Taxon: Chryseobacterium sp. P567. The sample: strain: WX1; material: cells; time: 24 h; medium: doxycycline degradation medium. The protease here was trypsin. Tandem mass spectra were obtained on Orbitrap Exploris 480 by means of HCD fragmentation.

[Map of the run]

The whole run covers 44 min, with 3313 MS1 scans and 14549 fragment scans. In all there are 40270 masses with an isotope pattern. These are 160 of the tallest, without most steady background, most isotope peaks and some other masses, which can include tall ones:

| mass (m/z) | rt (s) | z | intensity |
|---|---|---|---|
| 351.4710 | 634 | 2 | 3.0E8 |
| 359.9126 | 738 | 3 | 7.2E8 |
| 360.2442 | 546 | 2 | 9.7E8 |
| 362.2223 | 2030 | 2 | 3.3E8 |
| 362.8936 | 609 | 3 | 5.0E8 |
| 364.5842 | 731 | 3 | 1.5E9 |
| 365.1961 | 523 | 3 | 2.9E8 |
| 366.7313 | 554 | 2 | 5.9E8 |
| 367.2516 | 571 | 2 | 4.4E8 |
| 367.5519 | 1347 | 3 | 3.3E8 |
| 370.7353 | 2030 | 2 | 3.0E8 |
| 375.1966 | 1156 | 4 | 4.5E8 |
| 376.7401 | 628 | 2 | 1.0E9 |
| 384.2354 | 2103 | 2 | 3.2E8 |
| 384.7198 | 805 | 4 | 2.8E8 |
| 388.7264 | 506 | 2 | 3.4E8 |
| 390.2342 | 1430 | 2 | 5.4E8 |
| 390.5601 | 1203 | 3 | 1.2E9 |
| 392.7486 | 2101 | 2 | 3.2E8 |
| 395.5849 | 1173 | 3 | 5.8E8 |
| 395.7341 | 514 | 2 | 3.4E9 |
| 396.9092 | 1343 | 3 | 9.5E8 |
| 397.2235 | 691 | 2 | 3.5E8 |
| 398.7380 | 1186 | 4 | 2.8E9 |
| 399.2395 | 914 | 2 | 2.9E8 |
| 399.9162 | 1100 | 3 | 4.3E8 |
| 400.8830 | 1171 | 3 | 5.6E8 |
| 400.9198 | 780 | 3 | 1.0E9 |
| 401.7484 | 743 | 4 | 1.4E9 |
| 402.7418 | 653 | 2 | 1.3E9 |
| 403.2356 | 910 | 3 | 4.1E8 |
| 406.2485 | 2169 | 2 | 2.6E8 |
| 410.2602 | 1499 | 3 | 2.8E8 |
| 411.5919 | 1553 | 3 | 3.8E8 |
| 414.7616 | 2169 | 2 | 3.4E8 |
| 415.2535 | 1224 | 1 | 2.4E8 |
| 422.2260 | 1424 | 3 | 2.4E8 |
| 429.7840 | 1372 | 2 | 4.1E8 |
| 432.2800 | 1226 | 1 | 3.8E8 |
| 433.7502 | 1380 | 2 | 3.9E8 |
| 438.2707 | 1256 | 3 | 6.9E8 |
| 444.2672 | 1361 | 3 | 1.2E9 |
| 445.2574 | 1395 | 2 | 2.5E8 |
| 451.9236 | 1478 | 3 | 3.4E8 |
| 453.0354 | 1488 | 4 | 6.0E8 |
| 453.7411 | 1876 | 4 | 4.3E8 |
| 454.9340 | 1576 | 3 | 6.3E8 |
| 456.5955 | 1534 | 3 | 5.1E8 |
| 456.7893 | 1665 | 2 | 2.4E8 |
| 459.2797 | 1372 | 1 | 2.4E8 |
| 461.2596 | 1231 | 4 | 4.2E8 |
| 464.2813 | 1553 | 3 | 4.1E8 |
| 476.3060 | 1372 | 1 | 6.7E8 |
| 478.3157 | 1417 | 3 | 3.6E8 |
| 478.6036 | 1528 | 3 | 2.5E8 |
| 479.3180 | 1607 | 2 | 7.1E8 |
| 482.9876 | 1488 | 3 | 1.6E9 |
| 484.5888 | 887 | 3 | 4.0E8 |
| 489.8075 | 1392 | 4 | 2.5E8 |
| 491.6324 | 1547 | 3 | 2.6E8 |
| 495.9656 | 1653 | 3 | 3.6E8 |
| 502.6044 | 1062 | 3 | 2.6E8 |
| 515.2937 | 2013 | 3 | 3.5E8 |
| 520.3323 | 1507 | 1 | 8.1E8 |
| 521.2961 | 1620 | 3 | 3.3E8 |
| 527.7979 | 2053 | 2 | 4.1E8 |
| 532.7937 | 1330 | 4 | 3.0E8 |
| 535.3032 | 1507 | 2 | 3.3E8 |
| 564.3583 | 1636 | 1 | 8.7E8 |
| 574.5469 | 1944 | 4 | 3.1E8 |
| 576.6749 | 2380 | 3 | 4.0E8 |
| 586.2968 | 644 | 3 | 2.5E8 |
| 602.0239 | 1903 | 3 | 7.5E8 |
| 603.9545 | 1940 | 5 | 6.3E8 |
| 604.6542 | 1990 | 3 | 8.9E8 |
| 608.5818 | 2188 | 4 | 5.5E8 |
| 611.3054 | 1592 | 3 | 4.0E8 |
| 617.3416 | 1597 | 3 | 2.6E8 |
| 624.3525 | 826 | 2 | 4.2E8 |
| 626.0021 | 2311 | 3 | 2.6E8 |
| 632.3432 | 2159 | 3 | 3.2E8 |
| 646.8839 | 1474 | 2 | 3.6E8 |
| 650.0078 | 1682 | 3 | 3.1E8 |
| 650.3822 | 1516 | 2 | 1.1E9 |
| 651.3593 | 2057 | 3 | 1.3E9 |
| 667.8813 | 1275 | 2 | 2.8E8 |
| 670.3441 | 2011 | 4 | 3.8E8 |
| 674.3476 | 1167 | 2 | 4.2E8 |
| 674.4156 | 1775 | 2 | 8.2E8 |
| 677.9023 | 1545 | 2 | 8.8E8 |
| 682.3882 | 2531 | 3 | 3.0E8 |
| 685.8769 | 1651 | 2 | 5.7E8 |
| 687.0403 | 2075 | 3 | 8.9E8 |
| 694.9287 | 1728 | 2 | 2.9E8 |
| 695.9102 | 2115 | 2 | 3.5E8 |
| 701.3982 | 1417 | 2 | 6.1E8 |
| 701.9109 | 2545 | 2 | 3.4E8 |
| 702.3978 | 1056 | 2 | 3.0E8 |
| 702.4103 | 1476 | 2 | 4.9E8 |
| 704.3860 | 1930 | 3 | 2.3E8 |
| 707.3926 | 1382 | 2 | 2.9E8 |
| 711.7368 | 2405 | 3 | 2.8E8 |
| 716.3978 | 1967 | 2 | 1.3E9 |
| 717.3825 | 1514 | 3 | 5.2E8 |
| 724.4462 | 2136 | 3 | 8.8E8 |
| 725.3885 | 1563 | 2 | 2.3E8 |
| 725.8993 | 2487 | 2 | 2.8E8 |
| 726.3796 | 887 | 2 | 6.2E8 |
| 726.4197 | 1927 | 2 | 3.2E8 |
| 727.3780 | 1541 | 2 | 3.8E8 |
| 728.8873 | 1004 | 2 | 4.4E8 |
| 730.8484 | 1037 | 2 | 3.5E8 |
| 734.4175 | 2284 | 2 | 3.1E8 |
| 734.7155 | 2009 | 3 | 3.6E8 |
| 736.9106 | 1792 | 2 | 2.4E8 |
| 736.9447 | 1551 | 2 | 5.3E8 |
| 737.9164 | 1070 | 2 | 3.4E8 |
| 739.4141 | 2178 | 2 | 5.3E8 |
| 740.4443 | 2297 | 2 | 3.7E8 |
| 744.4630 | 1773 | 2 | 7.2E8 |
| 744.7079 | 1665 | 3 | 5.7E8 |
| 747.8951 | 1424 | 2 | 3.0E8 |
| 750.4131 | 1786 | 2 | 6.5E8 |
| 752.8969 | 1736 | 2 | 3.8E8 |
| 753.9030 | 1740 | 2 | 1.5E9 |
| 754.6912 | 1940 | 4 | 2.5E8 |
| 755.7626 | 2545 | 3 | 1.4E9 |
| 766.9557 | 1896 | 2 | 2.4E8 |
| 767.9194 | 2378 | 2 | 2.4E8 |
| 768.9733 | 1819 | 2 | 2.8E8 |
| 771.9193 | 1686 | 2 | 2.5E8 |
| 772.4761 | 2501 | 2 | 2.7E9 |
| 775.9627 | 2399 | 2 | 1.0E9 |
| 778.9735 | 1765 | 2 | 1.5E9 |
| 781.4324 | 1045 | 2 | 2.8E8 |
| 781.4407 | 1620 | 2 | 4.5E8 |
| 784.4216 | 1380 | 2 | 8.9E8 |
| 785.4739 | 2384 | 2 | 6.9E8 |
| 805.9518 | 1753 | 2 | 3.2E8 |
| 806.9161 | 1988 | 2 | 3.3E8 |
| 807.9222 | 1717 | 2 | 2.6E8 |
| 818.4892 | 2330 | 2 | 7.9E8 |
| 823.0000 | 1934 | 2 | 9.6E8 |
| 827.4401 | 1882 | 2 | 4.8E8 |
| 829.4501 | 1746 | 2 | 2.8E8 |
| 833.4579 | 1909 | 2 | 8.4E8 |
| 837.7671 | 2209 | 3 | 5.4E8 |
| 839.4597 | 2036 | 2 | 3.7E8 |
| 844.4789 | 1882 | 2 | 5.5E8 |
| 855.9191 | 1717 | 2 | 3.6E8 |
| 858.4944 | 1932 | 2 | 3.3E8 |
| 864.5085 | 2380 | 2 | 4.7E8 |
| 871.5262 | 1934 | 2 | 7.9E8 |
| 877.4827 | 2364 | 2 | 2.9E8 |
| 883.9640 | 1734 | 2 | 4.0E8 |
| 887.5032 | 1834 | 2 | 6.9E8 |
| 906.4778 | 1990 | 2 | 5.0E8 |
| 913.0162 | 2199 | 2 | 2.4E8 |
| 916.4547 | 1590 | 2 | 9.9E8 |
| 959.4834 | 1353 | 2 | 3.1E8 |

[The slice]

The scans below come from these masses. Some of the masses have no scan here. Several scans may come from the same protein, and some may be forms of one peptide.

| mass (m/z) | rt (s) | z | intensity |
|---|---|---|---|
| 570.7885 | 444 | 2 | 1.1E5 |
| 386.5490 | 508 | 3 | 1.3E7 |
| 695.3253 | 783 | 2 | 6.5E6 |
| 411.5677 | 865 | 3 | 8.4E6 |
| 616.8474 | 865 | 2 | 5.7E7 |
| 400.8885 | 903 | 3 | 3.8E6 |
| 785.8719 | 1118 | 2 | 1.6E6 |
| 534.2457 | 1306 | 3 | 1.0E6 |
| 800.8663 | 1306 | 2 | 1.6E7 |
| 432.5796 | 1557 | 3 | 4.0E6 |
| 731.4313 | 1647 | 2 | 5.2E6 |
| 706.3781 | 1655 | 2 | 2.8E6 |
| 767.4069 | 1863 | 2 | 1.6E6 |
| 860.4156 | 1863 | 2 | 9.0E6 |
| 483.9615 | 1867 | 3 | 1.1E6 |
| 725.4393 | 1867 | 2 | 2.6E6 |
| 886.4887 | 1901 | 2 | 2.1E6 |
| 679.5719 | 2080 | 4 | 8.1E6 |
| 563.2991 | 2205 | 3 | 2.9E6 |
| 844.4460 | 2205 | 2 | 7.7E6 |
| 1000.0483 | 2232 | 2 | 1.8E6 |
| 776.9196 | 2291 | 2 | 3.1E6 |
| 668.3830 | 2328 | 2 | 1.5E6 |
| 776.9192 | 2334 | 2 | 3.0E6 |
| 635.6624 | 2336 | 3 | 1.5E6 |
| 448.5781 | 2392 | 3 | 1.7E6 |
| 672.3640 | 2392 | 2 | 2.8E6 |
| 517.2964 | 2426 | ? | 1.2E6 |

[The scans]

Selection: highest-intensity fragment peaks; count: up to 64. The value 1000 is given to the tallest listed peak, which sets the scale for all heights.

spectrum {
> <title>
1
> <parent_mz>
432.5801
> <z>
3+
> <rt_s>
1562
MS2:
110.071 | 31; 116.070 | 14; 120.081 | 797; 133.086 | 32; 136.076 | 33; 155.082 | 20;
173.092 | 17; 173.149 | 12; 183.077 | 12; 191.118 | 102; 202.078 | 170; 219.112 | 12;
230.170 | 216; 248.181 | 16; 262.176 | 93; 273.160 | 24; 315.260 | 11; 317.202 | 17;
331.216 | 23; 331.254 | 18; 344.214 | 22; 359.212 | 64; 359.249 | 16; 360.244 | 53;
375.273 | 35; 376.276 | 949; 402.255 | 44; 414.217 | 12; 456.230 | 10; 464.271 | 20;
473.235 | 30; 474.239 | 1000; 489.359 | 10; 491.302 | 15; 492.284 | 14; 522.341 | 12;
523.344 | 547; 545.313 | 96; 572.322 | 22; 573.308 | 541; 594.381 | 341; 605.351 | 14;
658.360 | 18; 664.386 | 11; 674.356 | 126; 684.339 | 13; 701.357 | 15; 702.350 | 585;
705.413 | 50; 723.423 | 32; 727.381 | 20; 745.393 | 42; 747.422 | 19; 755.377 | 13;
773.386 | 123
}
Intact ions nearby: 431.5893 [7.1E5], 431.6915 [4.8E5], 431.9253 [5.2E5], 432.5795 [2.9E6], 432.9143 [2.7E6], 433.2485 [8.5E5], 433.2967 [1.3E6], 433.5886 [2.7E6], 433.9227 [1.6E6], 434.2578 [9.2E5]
Peptide: (+229.16)-EDVEAFK(+229.16) - fairly confident
Interpreted peaks: imm F at 120.081 | internal AF-CO at 191.118 | internal AF at 219.112 | intact tag at 230.170 | y2++ at 262.176 | a1 at 331.216 | b1 at 359.212 | y1-NH3 at 359.249 | y1 at 376.276 | b2-H2O at 456.230 | b2 at 474.239 | y2 at 523.344 | a3 at 545.313 | b3 at 573.308 | y3 at 594.381 | a4 at 674.356 | b4-H2O at 684.339 | b4 at 702.350 | y4-H2O at 705.413 | y4 at 723.423 | a5 at 745.393 | b5-H2O at 755.377 | b5 at 773.386

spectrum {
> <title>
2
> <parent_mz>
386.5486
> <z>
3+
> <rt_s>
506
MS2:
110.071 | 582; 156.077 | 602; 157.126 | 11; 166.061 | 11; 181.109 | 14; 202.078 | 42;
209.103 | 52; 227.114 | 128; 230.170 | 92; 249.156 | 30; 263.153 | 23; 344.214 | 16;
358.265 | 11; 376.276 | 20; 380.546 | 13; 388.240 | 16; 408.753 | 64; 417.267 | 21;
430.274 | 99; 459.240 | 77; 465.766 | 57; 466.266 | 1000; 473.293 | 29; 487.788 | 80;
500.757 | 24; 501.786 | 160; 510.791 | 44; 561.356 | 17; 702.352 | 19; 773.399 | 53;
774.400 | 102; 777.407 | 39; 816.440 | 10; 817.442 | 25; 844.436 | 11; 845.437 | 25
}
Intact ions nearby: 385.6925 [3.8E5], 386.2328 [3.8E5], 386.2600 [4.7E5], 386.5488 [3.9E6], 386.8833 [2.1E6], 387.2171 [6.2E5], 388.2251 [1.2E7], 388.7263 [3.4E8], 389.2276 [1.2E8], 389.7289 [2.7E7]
Peptide: (+229.16)-GGDK(+229.16)DAH - confident
Interpreted peaks: imm H at 110.071 | y1 at 156.077 | y2-H2O at 209.103 | y2 at 227.114 | intact tag at 230.170 | b2 at 344.214 | precursor-H2O+++ at 380.546 | b4++ at 408.753 | b3 at 459.240 | b5++ at 466.266 | internal DK(+229.16) at 473.293 | b6++ at 501.786

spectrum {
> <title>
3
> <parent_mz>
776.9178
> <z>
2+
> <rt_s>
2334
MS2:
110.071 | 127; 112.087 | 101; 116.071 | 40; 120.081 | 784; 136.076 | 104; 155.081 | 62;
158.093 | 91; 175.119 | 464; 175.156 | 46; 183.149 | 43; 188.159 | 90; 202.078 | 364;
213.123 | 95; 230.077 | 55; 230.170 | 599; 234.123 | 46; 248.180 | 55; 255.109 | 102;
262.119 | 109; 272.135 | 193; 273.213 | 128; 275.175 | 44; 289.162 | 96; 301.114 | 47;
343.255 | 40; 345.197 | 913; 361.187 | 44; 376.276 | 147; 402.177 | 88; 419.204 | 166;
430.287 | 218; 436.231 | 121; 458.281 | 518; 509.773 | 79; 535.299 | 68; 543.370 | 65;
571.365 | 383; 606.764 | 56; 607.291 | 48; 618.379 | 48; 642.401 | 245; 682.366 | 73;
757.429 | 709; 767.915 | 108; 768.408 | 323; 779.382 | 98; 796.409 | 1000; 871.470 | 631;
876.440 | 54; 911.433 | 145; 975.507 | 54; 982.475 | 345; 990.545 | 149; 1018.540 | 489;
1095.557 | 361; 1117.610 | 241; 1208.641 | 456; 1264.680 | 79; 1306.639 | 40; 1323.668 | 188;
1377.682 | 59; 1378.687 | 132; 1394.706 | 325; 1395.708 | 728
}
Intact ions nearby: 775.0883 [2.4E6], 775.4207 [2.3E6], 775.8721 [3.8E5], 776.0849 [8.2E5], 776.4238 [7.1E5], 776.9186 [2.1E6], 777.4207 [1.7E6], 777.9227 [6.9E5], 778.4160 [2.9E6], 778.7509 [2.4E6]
Peptide: (+229.16)-DILAN(+0.98)NFVFNR - confident
Interpreted peaks: imm R-NH3 at 112.087 | imm F at 120.081 | y1-NH3 at 158.093 | y1 at 175.119 | internal N(+0.98)N at 230.077 | intact tag at 230.170 | internal NF-CO at 234.123 | internal NF at 262.119 | y2-NH3 at 272.135 | y2 at 289.162 | internal AN(+0.98)N at 301.114 | b1 at 345.197 | internal NFV at 361.187 | y3-NH3 at 419.204 | a2 at 430.287 | y3 at 436.231 | b2 at 458.281 | y4 at 535.299 | a3 at 543.370 | b3 at 571.365 | b4 at 642.401 | y5 at 682.366 | b5 at 757.429 | precursor-H2O++ at 767.915 | precursor-NH3++ at 768.408 | y6-NH3 at 779.382 | y6 at 796.409 | b6 at 871.470 | y7 at 911.433 | y8 at 982.475 | a7 at 990.545 | b7 at 1018.540 | y9 at 1095.557 | b8 at 1117.610 | y10 at 1208.641 | b9 at 1264.680

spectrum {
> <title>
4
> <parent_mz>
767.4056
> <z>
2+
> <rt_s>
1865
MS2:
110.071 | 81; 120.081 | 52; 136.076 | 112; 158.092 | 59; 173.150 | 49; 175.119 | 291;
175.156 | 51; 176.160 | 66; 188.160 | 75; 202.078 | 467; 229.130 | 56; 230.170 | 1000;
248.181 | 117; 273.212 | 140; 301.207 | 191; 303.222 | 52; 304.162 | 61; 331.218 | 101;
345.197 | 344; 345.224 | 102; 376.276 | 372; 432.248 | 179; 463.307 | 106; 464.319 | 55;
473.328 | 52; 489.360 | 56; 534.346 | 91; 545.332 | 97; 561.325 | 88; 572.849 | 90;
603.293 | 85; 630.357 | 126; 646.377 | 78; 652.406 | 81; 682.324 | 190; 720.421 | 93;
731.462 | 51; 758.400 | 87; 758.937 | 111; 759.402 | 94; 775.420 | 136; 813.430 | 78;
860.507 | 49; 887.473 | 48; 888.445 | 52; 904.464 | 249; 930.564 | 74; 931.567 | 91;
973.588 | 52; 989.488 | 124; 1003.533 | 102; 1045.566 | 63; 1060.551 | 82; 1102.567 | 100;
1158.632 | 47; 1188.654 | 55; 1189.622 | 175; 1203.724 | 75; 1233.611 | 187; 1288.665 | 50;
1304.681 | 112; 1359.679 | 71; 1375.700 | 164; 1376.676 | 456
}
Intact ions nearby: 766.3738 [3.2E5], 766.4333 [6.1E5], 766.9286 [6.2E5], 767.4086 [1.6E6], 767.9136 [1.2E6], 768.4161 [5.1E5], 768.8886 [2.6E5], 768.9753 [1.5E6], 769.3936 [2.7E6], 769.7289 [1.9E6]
Peptide: (+229.16)-AMLTEEVGEVAR - fairly confident
Interpreted peaks: y1-NH3 at 158.092 | y1 at 175.119 | y2-NH3 at 229.130 | intact tag at 230.170 | a1 at 273.212 | b1 at 301.207 | y3 at 345.224 | b2 at 432.248 | b3 at 545.332 | y6 at 630.357 | b4 at 646.377 | precursor-H2O++ at 758.400 | y7 at 759.402 | b5 at 775.420 | y8 at 888.445 | b6 at 904.464 | y9 at 989.488 | b7 at 1003.533 | b8 at 1060.551 | y10 at 1102.567 | y11 at 1233.611 | b10 at 1288.665

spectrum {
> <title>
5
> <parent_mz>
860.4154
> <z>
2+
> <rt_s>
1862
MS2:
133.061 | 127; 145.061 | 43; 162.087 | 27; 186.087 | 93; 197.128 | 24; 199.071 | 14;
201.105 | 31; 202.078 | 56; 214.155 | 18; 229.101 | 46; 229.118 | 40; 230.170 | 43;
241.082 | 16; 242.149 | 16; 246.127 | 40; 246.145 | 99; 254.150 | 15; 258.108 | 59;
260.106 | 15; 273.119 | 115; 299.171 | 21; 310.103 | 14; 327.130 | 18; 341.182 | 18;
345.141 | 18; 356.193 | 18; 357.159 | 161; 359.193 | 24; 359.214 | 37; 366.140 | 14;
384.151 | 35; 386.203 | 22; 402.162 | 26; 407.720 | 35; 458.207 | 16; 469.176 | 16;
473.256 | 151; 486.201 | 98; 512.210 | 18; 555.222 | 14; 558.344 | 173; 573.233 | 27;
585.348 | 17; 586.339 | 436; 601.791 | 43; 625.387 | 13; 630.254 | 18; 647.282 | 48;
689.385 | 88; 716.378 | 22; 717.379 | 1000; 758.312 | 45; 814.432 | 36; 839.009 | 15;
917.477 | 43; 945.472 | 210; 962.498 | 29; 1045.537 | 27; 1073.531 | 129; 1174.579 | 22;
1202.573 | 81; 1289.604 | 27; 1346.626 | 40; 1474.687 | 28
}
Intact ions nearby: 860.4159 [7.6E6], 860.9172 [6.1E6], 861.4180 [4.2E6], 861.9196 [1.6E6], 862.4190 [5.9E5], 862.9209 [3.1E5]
Peptide: (+229.16)-ENIMPMQESGQLN - confident
Interpreted peaks: y1 at 133.061 | internal SG at 145.061 | internal GQ at 186.087 | internal MP-CO at 201.105 | internal QL-CO at 214.155 | internal MP at 229.101 | y2-NH3 at 229.118 | intact tag at 230.170 | internal QL at 242.149 | y2 at 246.145 | internal QE at 258.108 | internal MQ at 260.106 | internal SGQ at 273.119 | internal GQL at 299.171 | internal QES-H2O at 327.130 | internal QES at 345.141 | y3-H2O at 356.193 | internal PMQ at 357.159 | b1 at 359.214 | internal SGQL at 386.203 | internal QESG at 402.162 | b2 at 473.256 | internal PMQE at 486.201 | a3 at 558.344 | internal PMQES at 573.233 | b3 at 586.339 | internal PMQESG at 630.254 | a4 at 689.385 | b4 at 717.379 | b5 at 814.432 | a6 at 917.477 | b6 at 945.472 | a7 at 1045.537 | b7 at 1073.531 | a8 at 1174.579 | b8 at 1202.573 | b9 at 1289.604 | b10 at 1346.626 | b11 at 1474.687

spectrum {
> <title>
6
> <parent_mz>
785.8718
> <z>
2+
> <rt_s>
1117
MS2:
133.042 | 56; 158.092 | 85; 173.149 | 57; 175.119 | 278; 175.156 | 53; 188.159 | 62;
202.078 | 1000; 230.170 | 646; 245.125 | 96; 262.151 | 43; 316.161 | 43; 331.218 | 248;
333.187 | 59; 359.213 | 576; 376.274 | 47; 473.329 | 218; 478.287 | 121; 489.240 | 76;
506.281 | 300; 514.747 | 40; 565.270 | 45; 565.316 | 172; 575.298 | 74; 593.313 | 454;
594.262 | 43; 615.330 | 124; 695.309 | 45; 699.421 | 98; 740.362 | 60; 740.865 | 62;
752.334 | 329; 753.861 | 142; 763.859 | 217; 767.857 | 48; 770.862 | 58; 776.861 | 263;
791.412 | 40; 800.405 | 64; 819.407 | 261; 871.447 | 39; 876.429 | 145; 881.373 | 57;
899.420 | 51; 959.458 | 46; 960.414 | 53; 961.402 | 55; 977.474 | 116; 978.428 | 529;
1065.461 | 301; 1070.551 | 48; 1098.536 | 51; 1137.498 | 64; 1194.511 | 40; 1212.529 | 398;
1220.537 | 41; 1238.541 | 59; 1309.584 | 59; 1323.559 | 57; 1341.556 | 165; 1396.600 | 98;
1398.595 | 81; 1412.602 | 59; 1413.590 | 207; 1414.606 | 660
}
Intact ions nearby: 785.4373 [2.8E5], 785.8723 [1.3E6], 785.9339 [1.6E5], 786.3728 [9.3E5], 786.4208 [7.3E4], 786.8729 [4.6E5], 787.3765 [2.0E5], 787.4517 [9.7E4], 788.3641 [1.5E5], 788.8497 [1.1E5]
Peptide: (+229.16)-EFSPEGTC(+57.02)TASR - confident
Interpreted peaks: imm C(cam) at 133.042 | y1-NH3 at 158.092 | y1 at 175.119 | intact tag at 230.170 | y2-NH3 at 245.125 | y2 at 262.151 | y3-NH3 at 316.161 | a1 at 331.218 | y3 at 333.187 | b1 at 359.213 | a2 at 478.287 | b2 at 506.281 | a3 at 565.316 | b3-H2O at 575.298 | b3 at 593.313 | y5 at 594.262 | y6 at 695.309 | y7 at 752.334 | precursor-H2O++ at 776.861 | a5 at 791.412 | b5 at 819.407 | b6 at 876.429 | y8 at 881.373 | b7-H2O at 959.458 | y9-H2O at 960.414 | y9-NH3 at 961.402 | b7 at 977.474 | y9 at 978.428 | y10 at 1065.461 | b8 at 1137.498 | y11-H2O at 1194.511 | y11 at 1212.529 | b9-H2O at 1220.537 | b9 at 1238.541 | b10 at 1309.584
Likely also present: (+229.16)-GNVDANAPEPK(+229.16)/2 at m/z 785.43, with y1 at 376.274 | y2 at 473.329 | b4 at 615.330 | y4 at 699.421 | b6 at 800.405 | b7 at 871.447

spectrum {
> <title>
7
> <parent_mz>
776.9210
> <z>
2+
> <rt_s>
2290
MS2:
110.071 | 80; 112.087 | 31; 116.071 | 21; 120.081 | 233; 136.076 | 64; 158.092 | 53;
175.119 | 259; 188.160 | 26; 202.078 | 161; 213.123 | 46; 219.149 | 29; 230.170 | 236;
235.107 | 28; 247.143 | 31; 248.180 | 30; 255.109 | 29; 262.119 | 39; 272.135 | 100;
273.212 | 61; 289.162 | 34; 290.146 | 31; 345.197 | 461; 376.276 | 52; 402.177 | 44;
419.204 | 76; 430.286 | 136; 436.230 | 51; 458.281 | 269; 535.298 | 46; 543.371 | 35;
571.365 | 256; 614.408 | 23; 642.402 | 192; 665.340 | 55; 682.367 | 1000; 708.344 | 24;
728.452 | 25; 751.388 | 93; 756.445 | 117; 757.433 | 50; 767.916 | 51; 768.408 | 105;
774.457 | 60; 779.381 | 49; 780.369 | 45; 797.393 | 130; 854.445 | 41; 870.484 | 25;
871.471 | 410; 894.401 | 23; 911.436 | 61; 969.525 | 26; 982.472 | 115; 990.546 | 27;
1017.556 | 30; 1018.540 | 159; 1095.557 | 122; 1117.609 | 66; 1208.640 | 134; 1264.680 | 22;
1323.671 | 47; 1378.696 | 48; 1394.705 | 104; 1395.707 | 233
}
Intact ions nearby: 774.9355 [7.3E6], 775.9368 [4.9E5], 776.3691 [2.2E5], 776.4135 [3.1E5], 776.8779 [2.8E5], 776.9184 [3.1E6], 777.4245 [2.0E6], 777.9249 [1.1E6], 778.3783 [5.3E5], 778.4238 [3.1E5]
Same precursor as scan 3. A modification may sit on another residue here, which would move the fragments between the two sites. The peaks in common include scan 3's y2, y3, y4, y5, y7, y8, y9 and y10.
Peptide: (+229.16)-DILANN(+0.98)FVFNR - confident
Interpreted peaks: imm R-NH3 at 112.087 | imm F at 120.081 | y1-NH3 at 158.092 | y1 at 175.119 | internal FV-CO at 219.149 | intact tag at 230.170 | internal FV at 247.143 | internal FN at 262.119 | y2-NH3 at 272.135 | y2 at 289.162 | b1 at 345.197 | y3-NH3 at 419.204 | a2 at 430.286 | y3 at 436.230 | b2 at 458.281 | y4 at 535.298 | a3 at 543.371 | b3 at 571.365 | a4 at 614.408 | b4 at 642.402 | y5-NH3 at 665.340 | y5 at 682.367 | a5 at 728.452 | b5 at 756.445 | precursor-H2O++ at 767.916 | precursor-NH3++ at 768.408 | y6-NH3 at 780.369 | y6 at 797.393 | b6-NH3 at 854.445 | b6 at 871.471 | y7-NH3 at 894.401 | y7 at 911.436 | y8 at 982.472 | a7 at 990.546 | b7 at 1018.540 | y9 at 1095.557 | b8 at 1117.609 | y10 at 1208.640 | b9 at 1264.680

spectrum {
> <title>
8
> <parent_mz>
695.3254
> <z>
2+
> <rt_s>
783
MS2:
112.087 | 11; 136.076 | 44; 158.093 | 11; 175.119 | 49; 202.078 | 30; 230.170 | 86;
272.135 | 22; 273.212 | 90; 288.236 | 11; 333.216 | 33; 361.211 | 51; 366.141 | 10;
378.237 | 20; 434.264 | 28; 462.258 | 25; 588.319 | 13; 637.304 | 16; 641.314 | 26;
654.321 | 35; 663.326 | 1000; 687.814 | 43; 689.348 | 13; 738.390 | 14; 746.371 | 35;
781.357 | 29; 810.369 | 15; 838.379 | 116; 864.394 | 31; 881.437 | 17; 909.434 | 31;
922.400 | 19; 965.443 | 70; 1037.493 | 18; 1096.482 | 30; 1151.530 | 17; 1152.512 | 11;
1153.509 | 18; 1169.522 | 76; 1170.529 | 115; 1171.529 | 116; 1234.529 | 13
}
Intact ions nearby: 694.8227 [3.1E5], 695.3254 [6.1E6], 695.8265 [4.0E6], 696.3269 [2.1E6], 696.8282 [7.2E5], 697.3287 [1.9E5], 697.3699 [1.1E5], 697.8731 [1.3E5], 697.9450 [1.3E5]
Peptide: (+229.16)-MTM(+15.99)GSGYQNR - fairly confident
Interpreted peaks: imm R-NH3 at 112.087 | imm Y at 136.076 | y1-NH3 at 158.093 | y1 at 175.119 | intact tag at 230.170 | y2-NH3 at 272.135 | a1 at 333.216 | b1 at 361.211 | a2 at 434.264 | b2 at 462.258 | y5 at 637.304 | precursor-CH4SO++ at 663.326 | b5-CH4SO at 689.348 | b6-CH4SO at 746.371 | y7 at 781.357 | b6 at 810.369 | y8-CH4SO at 864.394 | b7-CH4SO at 909.434 | y9-CH4SO at 965.443 | b8-CH4SO at 1037.493 | b9-CH4SO at 1151.530

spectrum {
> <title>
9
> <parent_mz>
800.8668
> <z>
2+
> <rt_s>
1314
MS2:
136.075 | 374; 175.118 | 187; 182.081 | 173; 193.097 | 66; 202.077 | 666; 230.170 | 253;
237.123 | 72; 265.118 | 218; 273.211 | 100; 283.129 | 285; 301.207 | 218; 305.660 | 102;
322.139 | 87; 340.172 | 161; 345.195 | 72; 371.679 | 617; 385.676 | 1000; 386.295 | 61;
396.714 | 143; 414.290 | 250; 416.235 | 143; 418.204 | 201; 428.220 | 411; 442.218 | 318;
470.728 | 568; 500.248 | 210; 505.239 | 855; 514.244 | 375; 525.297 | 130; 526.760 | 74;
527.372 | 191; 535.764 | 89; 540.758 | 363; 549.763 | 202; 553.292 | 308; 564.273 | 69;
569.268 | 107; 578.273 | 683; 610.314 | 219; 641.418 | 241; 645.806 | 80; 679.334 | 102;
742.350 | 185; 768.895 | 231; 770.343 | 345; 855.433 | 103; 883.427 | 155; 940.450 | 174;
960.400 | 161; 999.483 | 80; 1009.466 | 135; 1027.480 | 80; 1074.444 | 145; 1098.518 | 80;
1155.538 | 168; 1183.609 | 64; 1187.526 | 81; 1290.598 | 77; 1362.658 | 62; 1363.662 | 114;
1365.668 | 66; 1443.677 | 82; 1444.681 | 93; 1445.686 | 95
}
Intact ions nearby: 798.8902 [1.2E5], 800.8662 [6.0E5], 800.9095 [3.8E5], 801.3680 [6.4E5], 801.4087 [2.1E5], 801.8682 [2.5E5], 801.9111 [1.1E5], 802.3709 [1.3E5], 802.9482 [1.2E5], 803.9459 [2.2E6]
Peptide: (+229.16)-DAHGC(+57.02)IGSAGYTY - confident
Interpreted peaks: imm Y at 136.075 | y1 at 182.081 | intact tag at 230.170 | y2-H2O at 265.118 | y2 at 283.129 | internal GYT at 322.139 | b1 at 345.195 | b2 at 416.235 | b6++ at 442.218 | b7++ at 470.728 | b8-H2O++ at 505.239 | b8++ at 514.244 | a3 at 525.297 | b9-H2O++ at 540.758 | b9++ at 549.763 | b3 at 553.292 | b10-H2O++ at 569.268 | b10++ at 578.273 | b4 at 610.314 | a5 at 742.350 | b5 at 770.343 | a6 at 855.433 | b6 at 883.427 | b7 at 940.450 | a8 at 999.483 | b8-H2O at 1009.466 | b8 at 1027.480 | b9 at 1098.518 | b10 at 1155.538

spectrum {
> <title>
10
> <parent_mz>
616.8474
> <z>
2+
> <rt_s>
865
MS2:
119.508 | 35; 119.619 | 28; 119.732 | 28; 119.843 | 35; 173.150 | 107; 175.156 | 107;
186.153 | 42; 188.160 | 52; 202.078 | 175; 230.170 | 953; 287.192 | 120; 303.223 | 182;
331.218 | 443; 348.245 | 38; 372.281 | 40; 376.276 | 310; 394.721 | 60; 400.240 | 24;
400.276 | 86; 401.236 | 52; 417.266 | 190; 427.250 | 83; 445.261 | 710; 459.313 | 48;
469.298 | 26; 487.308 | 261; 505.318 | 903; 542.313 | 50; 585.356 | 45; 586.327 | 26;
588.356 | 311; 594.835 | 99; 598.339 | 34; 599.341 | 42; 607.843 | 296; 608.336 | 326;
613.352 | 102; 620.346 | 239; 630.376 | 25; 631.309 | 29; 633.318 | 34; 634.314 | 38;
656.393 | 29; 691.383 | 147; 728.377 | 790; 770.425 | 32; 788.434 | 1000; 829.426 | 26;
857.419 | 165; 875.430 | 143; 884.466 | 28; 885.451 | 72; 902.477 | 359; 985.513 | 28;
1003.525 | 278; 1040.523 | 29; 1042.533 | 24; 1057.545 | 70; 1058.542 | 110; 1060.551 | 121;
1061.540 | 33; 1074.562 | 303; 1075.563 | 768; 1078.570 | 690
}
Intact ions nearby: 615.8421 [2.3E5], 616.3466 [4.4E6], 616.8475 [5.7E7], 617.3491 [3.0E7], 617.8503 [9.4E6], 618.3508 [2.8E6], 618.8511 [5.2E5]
Peptide: (+229.16)-TNPADEK(+229.16) - confident
Interpreted peaks: intact tag at 230.170 | a1 at 303.223 | b1 at 331.218 | y1 at 376.276 | y5++ at 394.721 | a2 at 417.266 | b2-H2O at 427.250 | b2 at 445.261 | y2-H2O at 487.308 | y2 at 505.318 | b3 at 542.313 | a4 at 585.356 | precursor-H2O++ at 607.843 | precursor-NH3++ at 608.336 | b4 at 613.352 | y3 at 620.346 | y4 at 691.383 | b5 at 728.377 | y5-H2O at 770.425 | y5 at 788.434 | a6 at 829.426 | b6 at 857.419 | y6-H2O at 884.466 | y6-NH3 at 885.451 | y6 at 902.477

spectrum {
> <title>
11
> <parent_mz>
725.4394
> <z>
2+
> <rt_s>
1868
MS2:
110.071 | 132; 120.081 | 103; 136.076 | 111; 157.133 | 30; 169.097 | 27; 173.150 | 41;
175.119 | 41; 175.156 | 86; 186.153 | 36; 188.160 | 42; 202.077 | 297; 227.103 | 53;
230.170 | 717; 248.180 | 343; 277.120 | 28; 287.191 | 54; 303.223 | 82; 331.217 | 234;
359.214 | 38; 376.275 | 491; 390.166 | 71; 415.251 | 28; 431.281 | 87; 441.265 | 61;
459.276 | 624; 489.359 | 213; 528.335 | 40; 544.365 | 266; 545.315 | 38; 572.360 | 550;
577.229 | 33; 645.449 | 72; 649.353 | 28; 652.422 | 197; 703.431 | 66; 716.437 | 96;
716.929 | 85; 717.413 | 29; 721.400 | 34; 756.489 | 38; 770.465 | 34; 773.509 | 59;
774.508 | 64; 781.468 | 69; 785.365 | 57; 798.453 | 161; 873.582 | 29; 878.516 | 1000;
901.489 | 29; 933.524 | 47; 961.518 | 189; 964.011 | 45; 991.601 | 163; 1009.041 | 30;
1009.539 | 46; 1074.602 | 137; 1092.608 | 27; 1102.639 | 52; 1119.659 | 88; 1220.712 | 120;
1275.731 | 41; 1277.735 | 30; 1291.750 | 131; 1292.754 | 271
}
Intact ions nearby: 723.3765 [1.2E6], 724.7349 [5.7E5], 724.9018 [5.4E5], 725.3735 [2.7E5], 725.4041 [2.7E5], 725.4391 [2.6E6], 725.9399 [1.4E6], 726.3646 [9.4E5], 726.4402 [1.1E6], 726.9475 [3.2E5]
Peptide: (+229.16)-TQLPEYIK(+229.16) - confident
Interpreted peaks: imm Y at 136.076 | internal PE at 227.103 | intact tag at 230.170 | a1 at 303.223 | b1 at 331.217 | y1 at 376.275 | internal PEY at 390.166 | a2 at 431.281 | b2-H2O at 441.265 | b2 at 459.276 | y2 at 489.359 | a3 at 544.365 | b3 at 572.360 | y3 at 652.422 | precursor-H2O++ at 716.437 | precursor-NH3++ at 716.929 | a5 at 770.465 | y4 at 781.468 | b5 at 798.453 | y5 at 878.516 | a6 at 933.524 | b6 at 961.518 | y6 at 991.601 | b7 at 1074.602 | y7-NH3 at 1102.639 | y7 at 1119.659

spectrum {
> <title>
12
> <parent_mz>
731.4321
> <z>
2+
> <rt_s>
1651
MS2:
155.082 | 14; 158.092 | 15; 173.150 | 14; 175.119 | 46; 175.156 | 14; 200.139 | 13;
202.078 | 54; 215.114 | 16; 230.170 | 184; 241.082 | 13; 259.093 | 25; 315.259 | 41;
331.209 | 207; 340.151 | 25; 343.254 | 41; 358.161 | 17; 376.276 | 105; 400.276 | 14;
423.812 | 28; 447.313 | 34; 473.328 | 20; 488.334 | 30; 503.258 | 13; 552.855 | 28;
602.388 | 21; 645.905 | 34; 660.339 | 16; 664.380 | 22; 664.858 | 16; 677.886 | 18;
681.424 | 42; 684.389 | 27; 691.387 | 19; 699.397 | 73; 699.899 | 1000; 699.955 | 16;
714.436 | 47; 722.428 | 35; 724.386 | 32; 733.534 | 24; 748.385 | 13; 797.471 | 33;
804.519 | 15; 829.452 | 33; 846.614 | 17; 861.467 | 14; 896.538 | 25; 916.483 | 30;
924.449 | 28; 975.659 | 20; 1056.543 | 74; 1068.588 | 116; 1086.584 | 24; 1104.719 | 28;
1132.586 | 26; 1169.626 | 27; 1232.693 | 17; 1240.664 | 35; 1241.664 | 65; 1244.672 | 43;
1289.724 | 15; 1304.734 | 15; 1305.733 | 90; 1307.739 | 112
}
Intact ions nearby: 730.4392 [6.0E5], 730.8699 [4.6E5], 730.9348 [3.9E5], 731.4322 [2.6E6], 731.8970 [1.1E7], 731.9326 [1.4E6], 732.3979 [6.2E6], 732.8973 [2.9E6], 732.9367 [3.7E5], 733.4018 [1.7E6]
Peptide: unknown

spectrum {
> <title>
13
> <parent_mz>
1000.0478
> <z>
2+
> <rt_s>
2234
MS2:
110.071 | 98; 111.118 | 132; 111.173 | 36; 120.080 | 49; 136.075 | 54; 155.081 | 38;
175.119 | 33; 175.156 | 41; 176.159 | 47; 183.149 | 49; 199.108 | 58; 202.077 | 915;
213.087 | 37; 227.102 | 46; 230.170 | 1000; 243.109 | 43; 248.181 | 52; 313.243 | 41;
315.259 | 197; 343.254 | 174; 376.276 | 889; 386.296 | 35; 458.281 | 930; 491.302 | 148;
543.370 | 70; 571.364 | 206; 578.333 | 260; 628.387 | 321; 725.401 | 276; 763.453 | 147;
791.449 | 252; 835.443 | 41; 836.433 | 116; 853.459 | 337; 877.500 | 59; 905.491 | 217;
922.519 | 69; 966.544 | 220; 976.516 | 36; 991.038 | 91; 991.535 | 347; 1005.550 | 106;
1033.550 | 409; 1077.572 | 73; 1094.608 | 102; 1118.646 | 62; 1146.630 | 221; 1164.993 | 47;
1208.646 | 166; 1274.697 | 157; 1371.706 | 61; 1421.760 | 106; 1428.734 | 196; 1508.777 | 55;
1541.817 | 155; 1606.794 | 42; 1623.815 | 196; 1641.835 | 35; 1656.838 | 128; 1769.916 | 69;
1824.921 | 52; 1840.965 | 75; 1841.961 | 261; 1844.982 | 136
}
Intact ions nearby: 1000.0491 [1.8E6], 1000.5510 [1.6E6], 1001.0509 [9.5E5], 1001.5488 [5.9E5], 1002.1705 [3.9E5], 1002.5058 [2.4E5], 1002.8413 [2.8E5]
Peptide: (+229.16)-LDLGYNQIQFSDK(+229.16) - confident
Interpreted peaks: imm F at 120.080 | imm Y at 136.075 | intact tag at 230.170 | internal NQ at 243.109 | a1 at 315.259 | b1 at 343.254 | y1 at 376.276 | b2 at 458.281 | y2 at 491.302 | a3 at 543.370 | b3 at 571.364 | y3 at 578.333 | b4 at 628.387 | y4 at 725.401 | a5 at 763.453 | b5 at 791.449 | y5-H2O at 835.443 | y5-NH3 at 836.433 | y5 at 853.459 | a6 at 877.500 | b6 at 905.491 | y6 at 966.544 | precursor-H2O++ at 991.038 | precursor-NH3++ at 991.535 | a7 at 1005.550 | b7 at 1033.550 | y7-NH3 at 1077.572 | y7 at 1094.608 | a8 at 1118.646 | b8 at 1146.630 | y8 at 1208.646 | b9 at 1274.697 | y9 at 1371.706 | b10 at 1421.760 | y10 at 1428.734 | y11 at 1541.817 | b12-NH3 at 1606.794 | b12 at 1623.815 | y12 at 1656.838

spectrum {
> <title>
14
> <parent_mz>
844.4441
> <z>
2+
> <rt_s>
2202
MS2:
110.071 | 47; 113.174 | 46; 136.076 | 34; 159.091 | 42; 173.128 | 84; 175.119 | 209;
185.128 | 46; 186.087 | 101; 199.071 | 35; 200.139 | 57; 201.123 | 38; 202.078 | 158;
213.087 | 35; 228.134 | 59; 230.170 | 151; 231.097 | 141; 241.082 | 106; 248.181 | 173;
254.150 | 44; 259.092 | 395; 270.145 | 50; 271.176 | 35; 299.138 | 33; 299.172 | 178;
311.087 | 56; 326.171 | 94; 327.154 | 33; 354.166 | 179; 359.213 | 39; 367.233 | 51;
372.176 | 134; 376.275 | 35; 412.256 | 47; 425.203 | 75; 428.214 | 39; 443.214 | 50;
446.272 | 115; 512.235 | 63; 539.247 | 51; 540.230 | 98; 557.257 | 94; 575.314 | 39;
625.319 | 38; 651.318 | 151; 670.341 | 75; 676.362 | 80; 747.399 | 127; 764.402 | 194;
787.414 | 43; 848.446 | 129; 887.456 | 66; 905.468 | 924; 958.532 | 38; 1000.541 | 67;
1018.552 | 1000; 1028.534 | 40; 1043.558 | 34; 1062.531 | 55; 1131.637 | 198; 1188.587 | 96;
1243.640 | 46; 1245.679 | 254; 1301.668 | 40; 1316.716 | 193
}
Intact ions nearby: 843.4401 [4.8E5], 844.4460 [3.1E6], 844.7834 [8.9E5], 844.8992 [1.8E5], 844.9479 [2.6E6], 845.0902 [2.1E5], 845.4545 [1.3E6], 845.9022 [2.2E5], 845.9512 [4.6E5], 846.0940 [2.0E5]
Peptide: EEIANIIGTATESAIR - confident
Interpreted peaks: y1 at 175.119 | internal IA at 185.128 | internal AN at 186.087 | internal NI-CO at 200.139 | internal NI at 228.134 | a2 at 231.097 | b2-H2O at 241.082 | b2 at 259.092 | y2-NH3 at 271.176 | internal IAN at 299.172 | b3-H2O at 354.166 | b3 at 372.176 | internal IANI at 412.256 | b4-H2O at 425.203 | internal EIAN at 428.214 | b4 at 443.214 | y4 at 446.272 | b5-H2O at 539.247 | b5-NH3 at 540.230 | b5 at 557.257 | y5 at 575.314 | b6 at 670.341 | y6 at 676.362 | y7 at 747.399 | y8 at 848.446 | y9-H2O at 887.456 | y9 at 905.468 | y10-H2O at 1000.541 | y10 at 1018.552 | y11 at 1131.637 | y12 at 1245.679 | y13 at 1316.716

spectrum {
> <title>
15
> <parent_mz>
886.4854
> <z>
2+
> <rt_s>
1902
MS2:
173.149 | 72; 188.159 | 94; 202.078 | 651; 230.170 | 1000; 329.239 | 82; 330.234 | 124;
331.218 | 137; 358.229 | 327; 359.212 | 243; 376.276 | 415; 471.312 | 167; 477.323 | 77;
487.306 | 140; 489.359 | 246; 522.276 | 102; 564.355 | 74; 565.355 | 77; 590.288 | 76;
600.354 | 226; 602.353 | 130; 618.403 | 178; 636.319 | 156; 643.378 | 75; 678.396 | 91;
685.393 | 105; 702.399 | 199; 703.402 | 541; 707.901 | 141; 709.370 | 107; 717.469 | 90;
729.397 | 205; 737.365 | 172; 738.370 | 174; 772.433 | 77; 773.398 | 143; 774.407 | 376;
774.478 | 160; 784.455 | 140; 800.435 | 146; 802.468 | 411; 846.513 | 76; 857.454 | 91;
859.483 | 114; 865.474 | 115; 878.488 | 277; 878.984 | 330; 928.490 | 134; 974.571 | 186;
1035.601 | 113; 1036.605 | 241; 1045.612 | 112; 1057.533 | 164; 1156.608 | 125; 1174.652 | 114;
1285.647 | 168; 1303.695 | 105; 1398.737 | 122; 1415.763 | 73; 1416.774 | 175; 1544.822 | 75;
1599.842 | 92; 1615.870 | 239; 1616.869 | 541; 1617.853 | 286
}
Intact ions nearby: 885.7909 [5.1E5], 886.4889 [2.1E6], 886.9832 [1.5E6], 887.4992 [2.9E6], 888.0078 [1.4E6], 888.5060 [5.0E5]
Peptide: (+229.16)-EYNTPFLNSTK(+229.16) - fairly confident
Interpreted peaks: intact tag at 230.170 | a1 at 331.218 | b1 at 359.212 | y1 at 376.276 | y2 at 477.323 | b2 at 522.276 | y3 at 564.355 | b3 at 636.319 | y4 at 678.396 | a4 at 709.370 | b4 at 737.365 | y7 at 1035.601

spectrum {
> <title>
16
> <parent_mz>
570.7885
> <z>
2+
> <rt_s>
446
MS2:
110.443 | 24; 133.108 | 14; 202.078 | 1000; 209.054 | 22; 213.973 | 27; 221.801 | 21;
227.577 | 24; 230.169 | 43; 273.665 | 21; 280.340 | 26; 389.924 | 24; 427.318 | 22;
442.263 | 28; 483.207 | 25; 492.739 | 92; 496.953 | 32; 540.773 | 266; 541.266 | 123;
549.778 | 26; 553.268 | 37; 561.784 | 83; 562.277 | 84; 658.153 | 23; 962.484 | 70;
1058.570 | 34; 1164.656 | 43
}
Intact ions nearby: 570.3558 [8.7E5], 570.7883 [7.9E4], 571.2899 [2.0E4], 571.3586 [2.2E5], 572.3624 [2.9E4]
Peptide: no reliable match

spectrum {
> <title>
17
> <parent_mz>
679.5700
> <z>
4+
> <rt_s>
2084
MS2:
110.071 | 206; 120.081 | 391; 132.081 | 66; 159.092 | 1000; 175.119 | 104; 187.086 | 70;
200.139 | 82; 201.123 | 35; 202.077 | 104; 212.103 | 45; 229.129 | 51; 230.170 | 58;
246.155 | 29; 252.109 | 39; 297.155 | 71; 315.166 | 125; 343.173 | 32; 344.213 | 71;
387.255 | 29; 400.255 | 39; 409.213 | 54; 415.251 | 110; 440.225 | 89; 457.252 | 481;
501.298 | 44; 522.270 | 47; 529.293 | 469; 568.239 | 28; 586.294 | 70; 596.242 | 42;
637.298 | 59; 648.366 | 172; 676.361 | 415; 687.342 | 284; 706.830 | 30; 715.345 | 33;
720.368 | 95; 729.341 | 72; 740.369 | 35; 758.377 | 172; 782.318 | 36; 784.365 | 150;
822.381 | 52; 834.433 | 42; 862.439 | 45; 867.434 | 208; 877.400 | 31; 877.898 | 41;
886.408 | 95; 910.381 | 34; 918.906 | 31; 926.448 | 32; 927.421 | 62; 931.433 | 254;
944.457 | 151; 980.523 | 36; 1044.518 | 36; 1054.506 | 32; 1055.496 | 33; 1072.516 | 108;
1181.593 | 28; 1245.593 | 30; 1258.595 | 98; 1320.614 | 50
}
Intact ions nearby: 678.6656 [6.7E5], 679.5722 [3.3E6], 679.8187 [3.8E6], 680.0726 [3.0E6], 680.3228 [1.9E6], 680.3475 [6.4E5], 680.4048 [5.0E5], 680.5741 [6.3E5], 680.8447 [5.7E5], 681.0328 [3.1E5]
Peptide: (+229.16)-NANFWTNENHWQWATEPNAR - confident
Interpreted peaks: imm H at 110.071 | imm F at 120.081 | imm W at 159.092 | y1 at 175.119 | internal PN at 212.103 | y4++ at 229.129 | intact tag at 230.170 | y2 at 246.155 | internal NH at 252.109 | y3-NH3 at 343.173 | b1 at 344.213 | a2 at 387.255 | b2 at 415.251 | y4-NH3 at 440.225 | y4 at 457.252 | a3 at 501.298 | b3 at 529.293 | y5 at 586.294 | a4 at 648.366 | b4 at 676.361 | y6 at 687.342 | b10++ at 729.341 | y7-H2O at 740.369 | y7 at 758.377 | b11++ at 822.381 | b5 at 862.439 | b12-H2O++ at 877.400 | b12-NH3++ at 877.898 | b12++ at 886.408 | y15-NH3++ at 918.906 | y8-H2O at 926.448 | y15++ at 927.421 | y8 at 944.457 | y9-H2O at 1054.506 | y9-NH3 at 1055.496 | y9 at 1072.516 | y10 at 1258.595 | b9 at 1320.614

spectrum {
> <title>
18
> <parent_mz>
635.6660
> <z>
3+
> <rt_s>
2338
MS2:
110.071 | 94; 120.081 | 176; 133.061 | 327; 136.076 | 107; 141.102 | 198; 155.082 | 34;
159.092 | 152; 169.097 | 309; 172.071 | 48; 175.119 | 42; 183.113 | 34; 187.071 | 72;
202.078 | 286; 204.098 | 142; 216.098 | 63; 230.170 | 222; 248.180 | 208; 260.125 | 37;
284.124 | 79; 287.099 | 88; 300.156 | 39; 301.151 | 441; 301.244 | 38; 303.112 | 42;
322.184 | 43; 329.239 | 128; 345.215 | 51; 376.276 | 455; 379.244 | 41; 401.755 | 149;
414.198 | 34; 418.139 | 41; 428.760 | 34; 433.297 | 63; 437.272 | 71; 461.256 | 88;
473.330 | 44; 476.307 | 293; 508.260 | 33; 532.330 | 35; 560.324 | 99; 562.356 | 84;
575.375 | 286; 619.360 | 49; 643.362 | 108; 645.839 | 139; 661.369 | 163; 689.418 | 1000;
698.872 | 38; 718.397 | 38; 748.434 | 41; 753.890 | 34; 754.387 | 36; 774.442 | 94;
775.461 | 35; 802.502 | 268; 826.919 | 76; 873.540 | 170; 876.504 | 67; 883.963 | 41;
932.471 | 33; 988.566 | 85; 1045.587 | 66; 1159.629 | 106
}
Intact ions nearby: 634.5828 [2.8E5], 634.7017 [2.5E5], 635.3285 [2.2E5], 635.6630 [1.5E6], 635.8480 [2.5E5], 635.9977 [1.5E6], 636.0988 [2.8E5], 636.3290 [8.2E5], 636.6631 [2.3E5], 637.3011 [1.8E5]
Peptide: (+229.16)-VFVNLADGNMVSQPAN - fairly confident
Interpreted peaks: imm F at 120.081 | y1 at 133.061 | internal PA-CO at 141.102 | internal PA at 169.097 | internal GN at 172.071 | y2-NH3 at 187.071 | y2 at 204.098 | internal SQ at 216.098 | intact tag at 230.170 | y3-NH3 at 284.124 | internal DGN at 287.099 | internal LAD at 300.156 | y3 at 301.151 | a1 at 301.244 | internal GNM at 303.112 | b1 at 329.239 | internal NLAD at 414.198 | internal DGNM at 418.139 | b2 at 476.307 | b3 at 575.375 | b4 at 689.418 | b5 at 802.502 | b6 at 873.540 | b7 at 988.566 | b8 at 1045.587 | b9 at 1159.629

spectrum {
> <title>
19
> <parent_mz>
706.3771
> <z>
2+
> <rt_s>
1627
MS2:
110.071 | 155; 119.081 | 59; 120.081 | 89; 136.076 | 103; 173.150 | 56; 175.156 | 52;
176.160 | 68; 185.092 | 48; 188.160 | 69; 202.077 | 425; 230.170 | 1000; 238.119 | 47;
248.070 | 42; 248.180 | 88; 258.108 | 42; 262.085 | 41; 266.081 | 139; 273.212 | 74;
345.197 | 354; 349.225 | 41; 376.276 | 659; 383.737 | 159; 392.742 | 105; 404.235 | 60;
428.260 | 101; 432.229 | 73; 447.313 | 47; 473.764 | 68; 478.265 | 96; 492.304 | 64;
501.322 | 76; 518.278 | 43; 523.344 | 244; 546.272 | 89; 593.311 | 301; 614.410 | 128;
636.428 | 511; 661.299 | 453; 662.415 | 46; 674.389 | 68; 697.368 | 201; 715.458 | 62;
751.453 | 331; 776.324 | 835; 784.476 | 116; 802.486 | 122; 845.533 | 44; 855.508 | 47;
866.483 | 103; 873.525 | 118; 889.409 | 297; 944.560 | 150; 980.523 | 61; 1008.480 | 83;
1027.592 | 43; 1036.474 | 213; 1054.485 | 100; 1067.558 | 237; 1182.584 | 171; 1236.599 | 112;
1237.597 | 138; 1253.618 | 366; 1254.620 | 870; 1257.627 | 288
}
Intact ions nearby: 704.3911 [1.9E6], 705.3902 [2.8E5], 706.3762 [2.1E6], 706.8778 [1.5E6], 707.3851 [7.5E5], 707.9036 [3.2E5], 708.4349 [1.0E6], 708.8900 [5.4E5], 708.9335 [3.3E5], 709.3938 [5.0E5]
Peptide: (+229.16)-DSNDDLFK(+229.16) - confident
Interpreted peaks: imm F at 120.081 | intact tag at 230.170 | b1 at 345.197 | y1 at 376.276 | a2 at 404.235 | b2 at 432.229 | a3 at 518.278 | y2 at 523.344 | b3 at 546.272 | y3 at 636.428 | b4 at 661.299 | precursor-H2O++ at 697.368 | y4 at 751.453 | b5 at 776.324 | y5 at 866.483 | b6 at 889.409 | y6 at 980.523 | a7 at 1008.480 | b7 at 1036.474 | y7 at 1067.558

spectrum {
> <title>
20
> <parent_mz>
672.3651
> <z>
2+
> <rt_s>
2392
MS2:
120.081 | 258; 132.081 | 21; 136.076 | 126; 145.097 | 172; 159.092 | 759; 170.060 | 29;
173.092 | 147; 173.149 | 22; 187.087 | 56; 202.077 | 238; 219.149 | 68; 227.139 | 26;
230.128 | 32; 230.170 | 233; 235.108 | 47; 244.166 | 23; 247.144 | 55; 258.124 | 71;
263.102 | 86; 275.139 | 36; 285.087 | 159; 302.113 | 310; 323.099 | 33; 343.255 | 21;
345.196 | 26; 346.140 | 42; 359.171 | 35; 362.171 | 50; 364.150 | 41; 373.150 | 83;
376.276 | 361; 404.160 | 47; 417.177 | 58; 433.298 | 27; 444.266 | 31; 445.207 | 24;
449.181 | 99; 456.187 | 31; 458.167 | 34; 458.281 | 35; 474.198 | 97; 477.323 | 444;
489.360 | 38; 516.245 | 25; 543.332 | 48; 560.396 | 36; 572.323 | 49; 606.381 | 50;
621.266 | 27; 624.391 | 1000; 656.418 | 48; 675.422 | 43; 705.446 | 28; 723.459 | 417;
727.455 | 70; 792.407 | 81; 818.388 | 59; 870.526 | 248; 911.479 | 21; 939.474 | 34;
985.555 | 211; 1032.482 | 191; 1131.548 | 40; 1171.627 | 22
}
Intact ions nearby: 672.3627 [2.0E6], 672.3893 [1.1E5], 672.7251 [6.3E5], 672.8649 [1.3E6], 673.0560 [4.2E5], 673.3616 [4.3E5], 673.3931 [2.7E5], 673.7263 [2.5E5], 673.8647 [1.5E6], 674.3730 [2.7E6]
Peptide: TAWDFVFTK(+229.16) - confident
Interpreted peaks: imm F at 120.081 | a2 at 145.097 | imm W at 159.092 | b2 at 173.092 | internal FV-CO at 219.149 | internal AW-CO at 230.128 | intact tag at 230.170 | internal DF-CO at 235.108 | internal FV at 247.144 | internal AW at 258.124 | internal DF at 263.102 | internal WD at 302.113 | b3 at 359.171 | internal DFV at 362.171 | internal AWD at 373.150 | y1 at 376.276 | internal WDF at 449.181 | b4-H2O at 456.187 | b4 at 474.198 | y2 at 477.323 | y3-H2O at 606.381 | b5 at 621.266 | y3 at 624.391 | y4-H2O at 705.446 | y4 at 723.459 | y5 at 870.526 | y6 at 985.555 | y7 at 1171.627

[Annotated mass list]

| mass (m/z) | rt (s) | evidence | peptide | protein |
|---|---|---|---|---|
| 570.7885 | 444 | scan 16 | unknown | - |
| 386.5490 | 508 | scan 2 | (+229.16)-GGDK(+229.16)DAH | Uncharacterized protein (A0A411DIV3) |
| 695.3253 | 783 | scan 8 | (+229.16)-MTM(+15.99)GSGYQNR | T9SS type A sorting domain-containing protein (A0A411DLN1) |
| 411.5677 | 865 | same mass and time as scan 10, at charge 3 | (+229.16)-TNPADEK(+229.16) | MBL fold metallo-hydrolase (A0A411DI21) |
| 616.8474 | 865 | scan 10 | (+229.16)-TNPADEK(+229.16) | MBL fold metallo-hydrolase (A0A411DI21) |
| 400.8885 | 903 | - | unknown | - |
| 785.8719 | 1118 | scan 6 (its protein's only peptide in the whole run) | (+229.16)-EFSPEGTC(+57.02)TASR | Uncharacterized protein (A0A411DTZ7) (rests on one peptide) |
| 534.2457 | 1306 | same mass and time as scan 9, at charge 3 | (+229.16)-DAHGC(+57.02)IGSAGYTY | Uncharacterized protein (A0A411DIV3) |
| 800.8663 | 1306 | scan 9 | (+229.16)-DAHGC(+57.02)IGSAGYTY | Uncharacterized protein (A0A411DIV3) |
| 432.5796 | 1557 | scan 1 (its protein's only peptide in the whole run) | (+229.16)-EDVEAFK(+229.16) | DUF4142 domain-containing protein (A0A411DTV0) (rests on one peptide) |
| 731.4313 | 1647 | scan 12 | unknown | - |
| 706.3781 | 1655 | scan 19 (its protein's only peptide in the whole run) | (+229.16)-DSNDDLFK(+229.16) | hisIE (rests on one peptide) |
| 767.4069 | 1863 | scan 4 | (+229.16)-AMLTEEVGEVAR | Pyrophosphatase (A0A1Z3W5E4) |
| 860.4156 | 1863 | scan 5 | (+229.16)-ENIMPMQESGQLN | MBL fold metallo-hydrolase (A0A411DI21) |
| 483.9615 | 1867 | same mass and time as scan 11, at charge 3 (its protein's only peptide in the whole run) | (+229.16)-TQLPEYIK(+229.16) | DUF748 domain-containing protein (A0A411DSH8) (rests on one peptide) |
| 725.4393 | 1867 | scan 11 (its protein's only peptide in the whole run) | (+229.16)-TQLPEYIK(+229.16) | DUF748 domain-containing protein (A0A411DSH8) (rests on one peptide) |
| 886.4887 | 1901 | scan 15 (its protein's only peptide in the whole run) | (+229.16)-EYNTPFLNSTK(+229.16) | Beta-galactosidase (A0A411DJD6) (rests on one peptide) |
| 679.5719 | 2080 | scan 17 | (+229.16)-NANFWTNENHWQWATEPNAR | MBL fold metallo-hydrolase (A0A411DI21) |
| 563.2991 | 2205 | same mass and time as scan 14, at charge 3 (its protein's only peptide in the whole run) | EEIANIIGTATESAIR | Crp/Fnr family transcriptional regulator (A0A1Z3W6A9) (rests on one peptide) |
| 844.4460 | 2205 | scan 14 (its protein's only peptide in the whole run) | EEIANIIGTATESAIR | Crp/Fnr family transcriptional regulator (A0A1Z3W6A9) (rests on one peptide) |
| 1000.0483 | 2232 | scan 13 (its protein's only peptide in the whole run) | (+229.16)-LDLGYNQIQFSDK(+229.16) | Uncharacterized protein (A0A1Z3W5A7) (rests on one peptide) |
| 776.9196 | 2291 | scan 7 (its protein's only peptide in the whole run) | (+229.16)-DILANN(+0.98)FVFNR | a variant or close relative of Gliding motility associated protien GldN (A0A1N7NR89) (rests on one peptide) |
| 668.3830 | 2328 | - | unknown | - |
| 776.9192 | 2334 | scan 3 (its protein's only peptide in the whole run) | (+229.16)-DILAN(+0.98)NFVFNR | a variant or close relative of Gliding motility associated protien GldN (A0A1N7NR89) (rests on one peptide) |
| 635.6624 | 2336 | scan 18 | (+229.16)-VFVNLADGNMVSQPAN | T9SS type A sorting domain-containing protein (A0A411DLN1) |
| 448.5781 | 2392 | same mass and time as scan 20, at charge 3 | TAWDFVFTK(+229.16) | T9SS type A sorting domain-containing protein (A0A411DLN1) |
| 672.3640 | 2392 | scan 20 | TAWDFVFTK(+229.16) | T9SS type A sorting domain-containing protein (A0A411DLN1) |
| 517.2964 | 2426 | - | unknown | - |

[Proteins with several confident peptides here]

- Scans 2 and 9: 2 peptides of Uncharacterized protein (EU348_03075, A0A411DIV3, Chryseobacterium indologenes). These scans cover residues 25-41 of its 132 residues.
- Scans 5, 10 and 17: 3 peptides of MBL fold metallo-hydrolase (EU348_02130, A0A411DI21, Chryseobacterium indologenes). These scans cover residues 30-36, 127-146 and 154-166 of its 288 residues.
- Scans 8, 18 and 20: 3 peptides of T9SS type A sorting domain-containing protein (EU348_08870, A0A411DLN1, Chryseobacterium indologenes). These scans cover residues 33-58 and 225-233 of its 430 residues.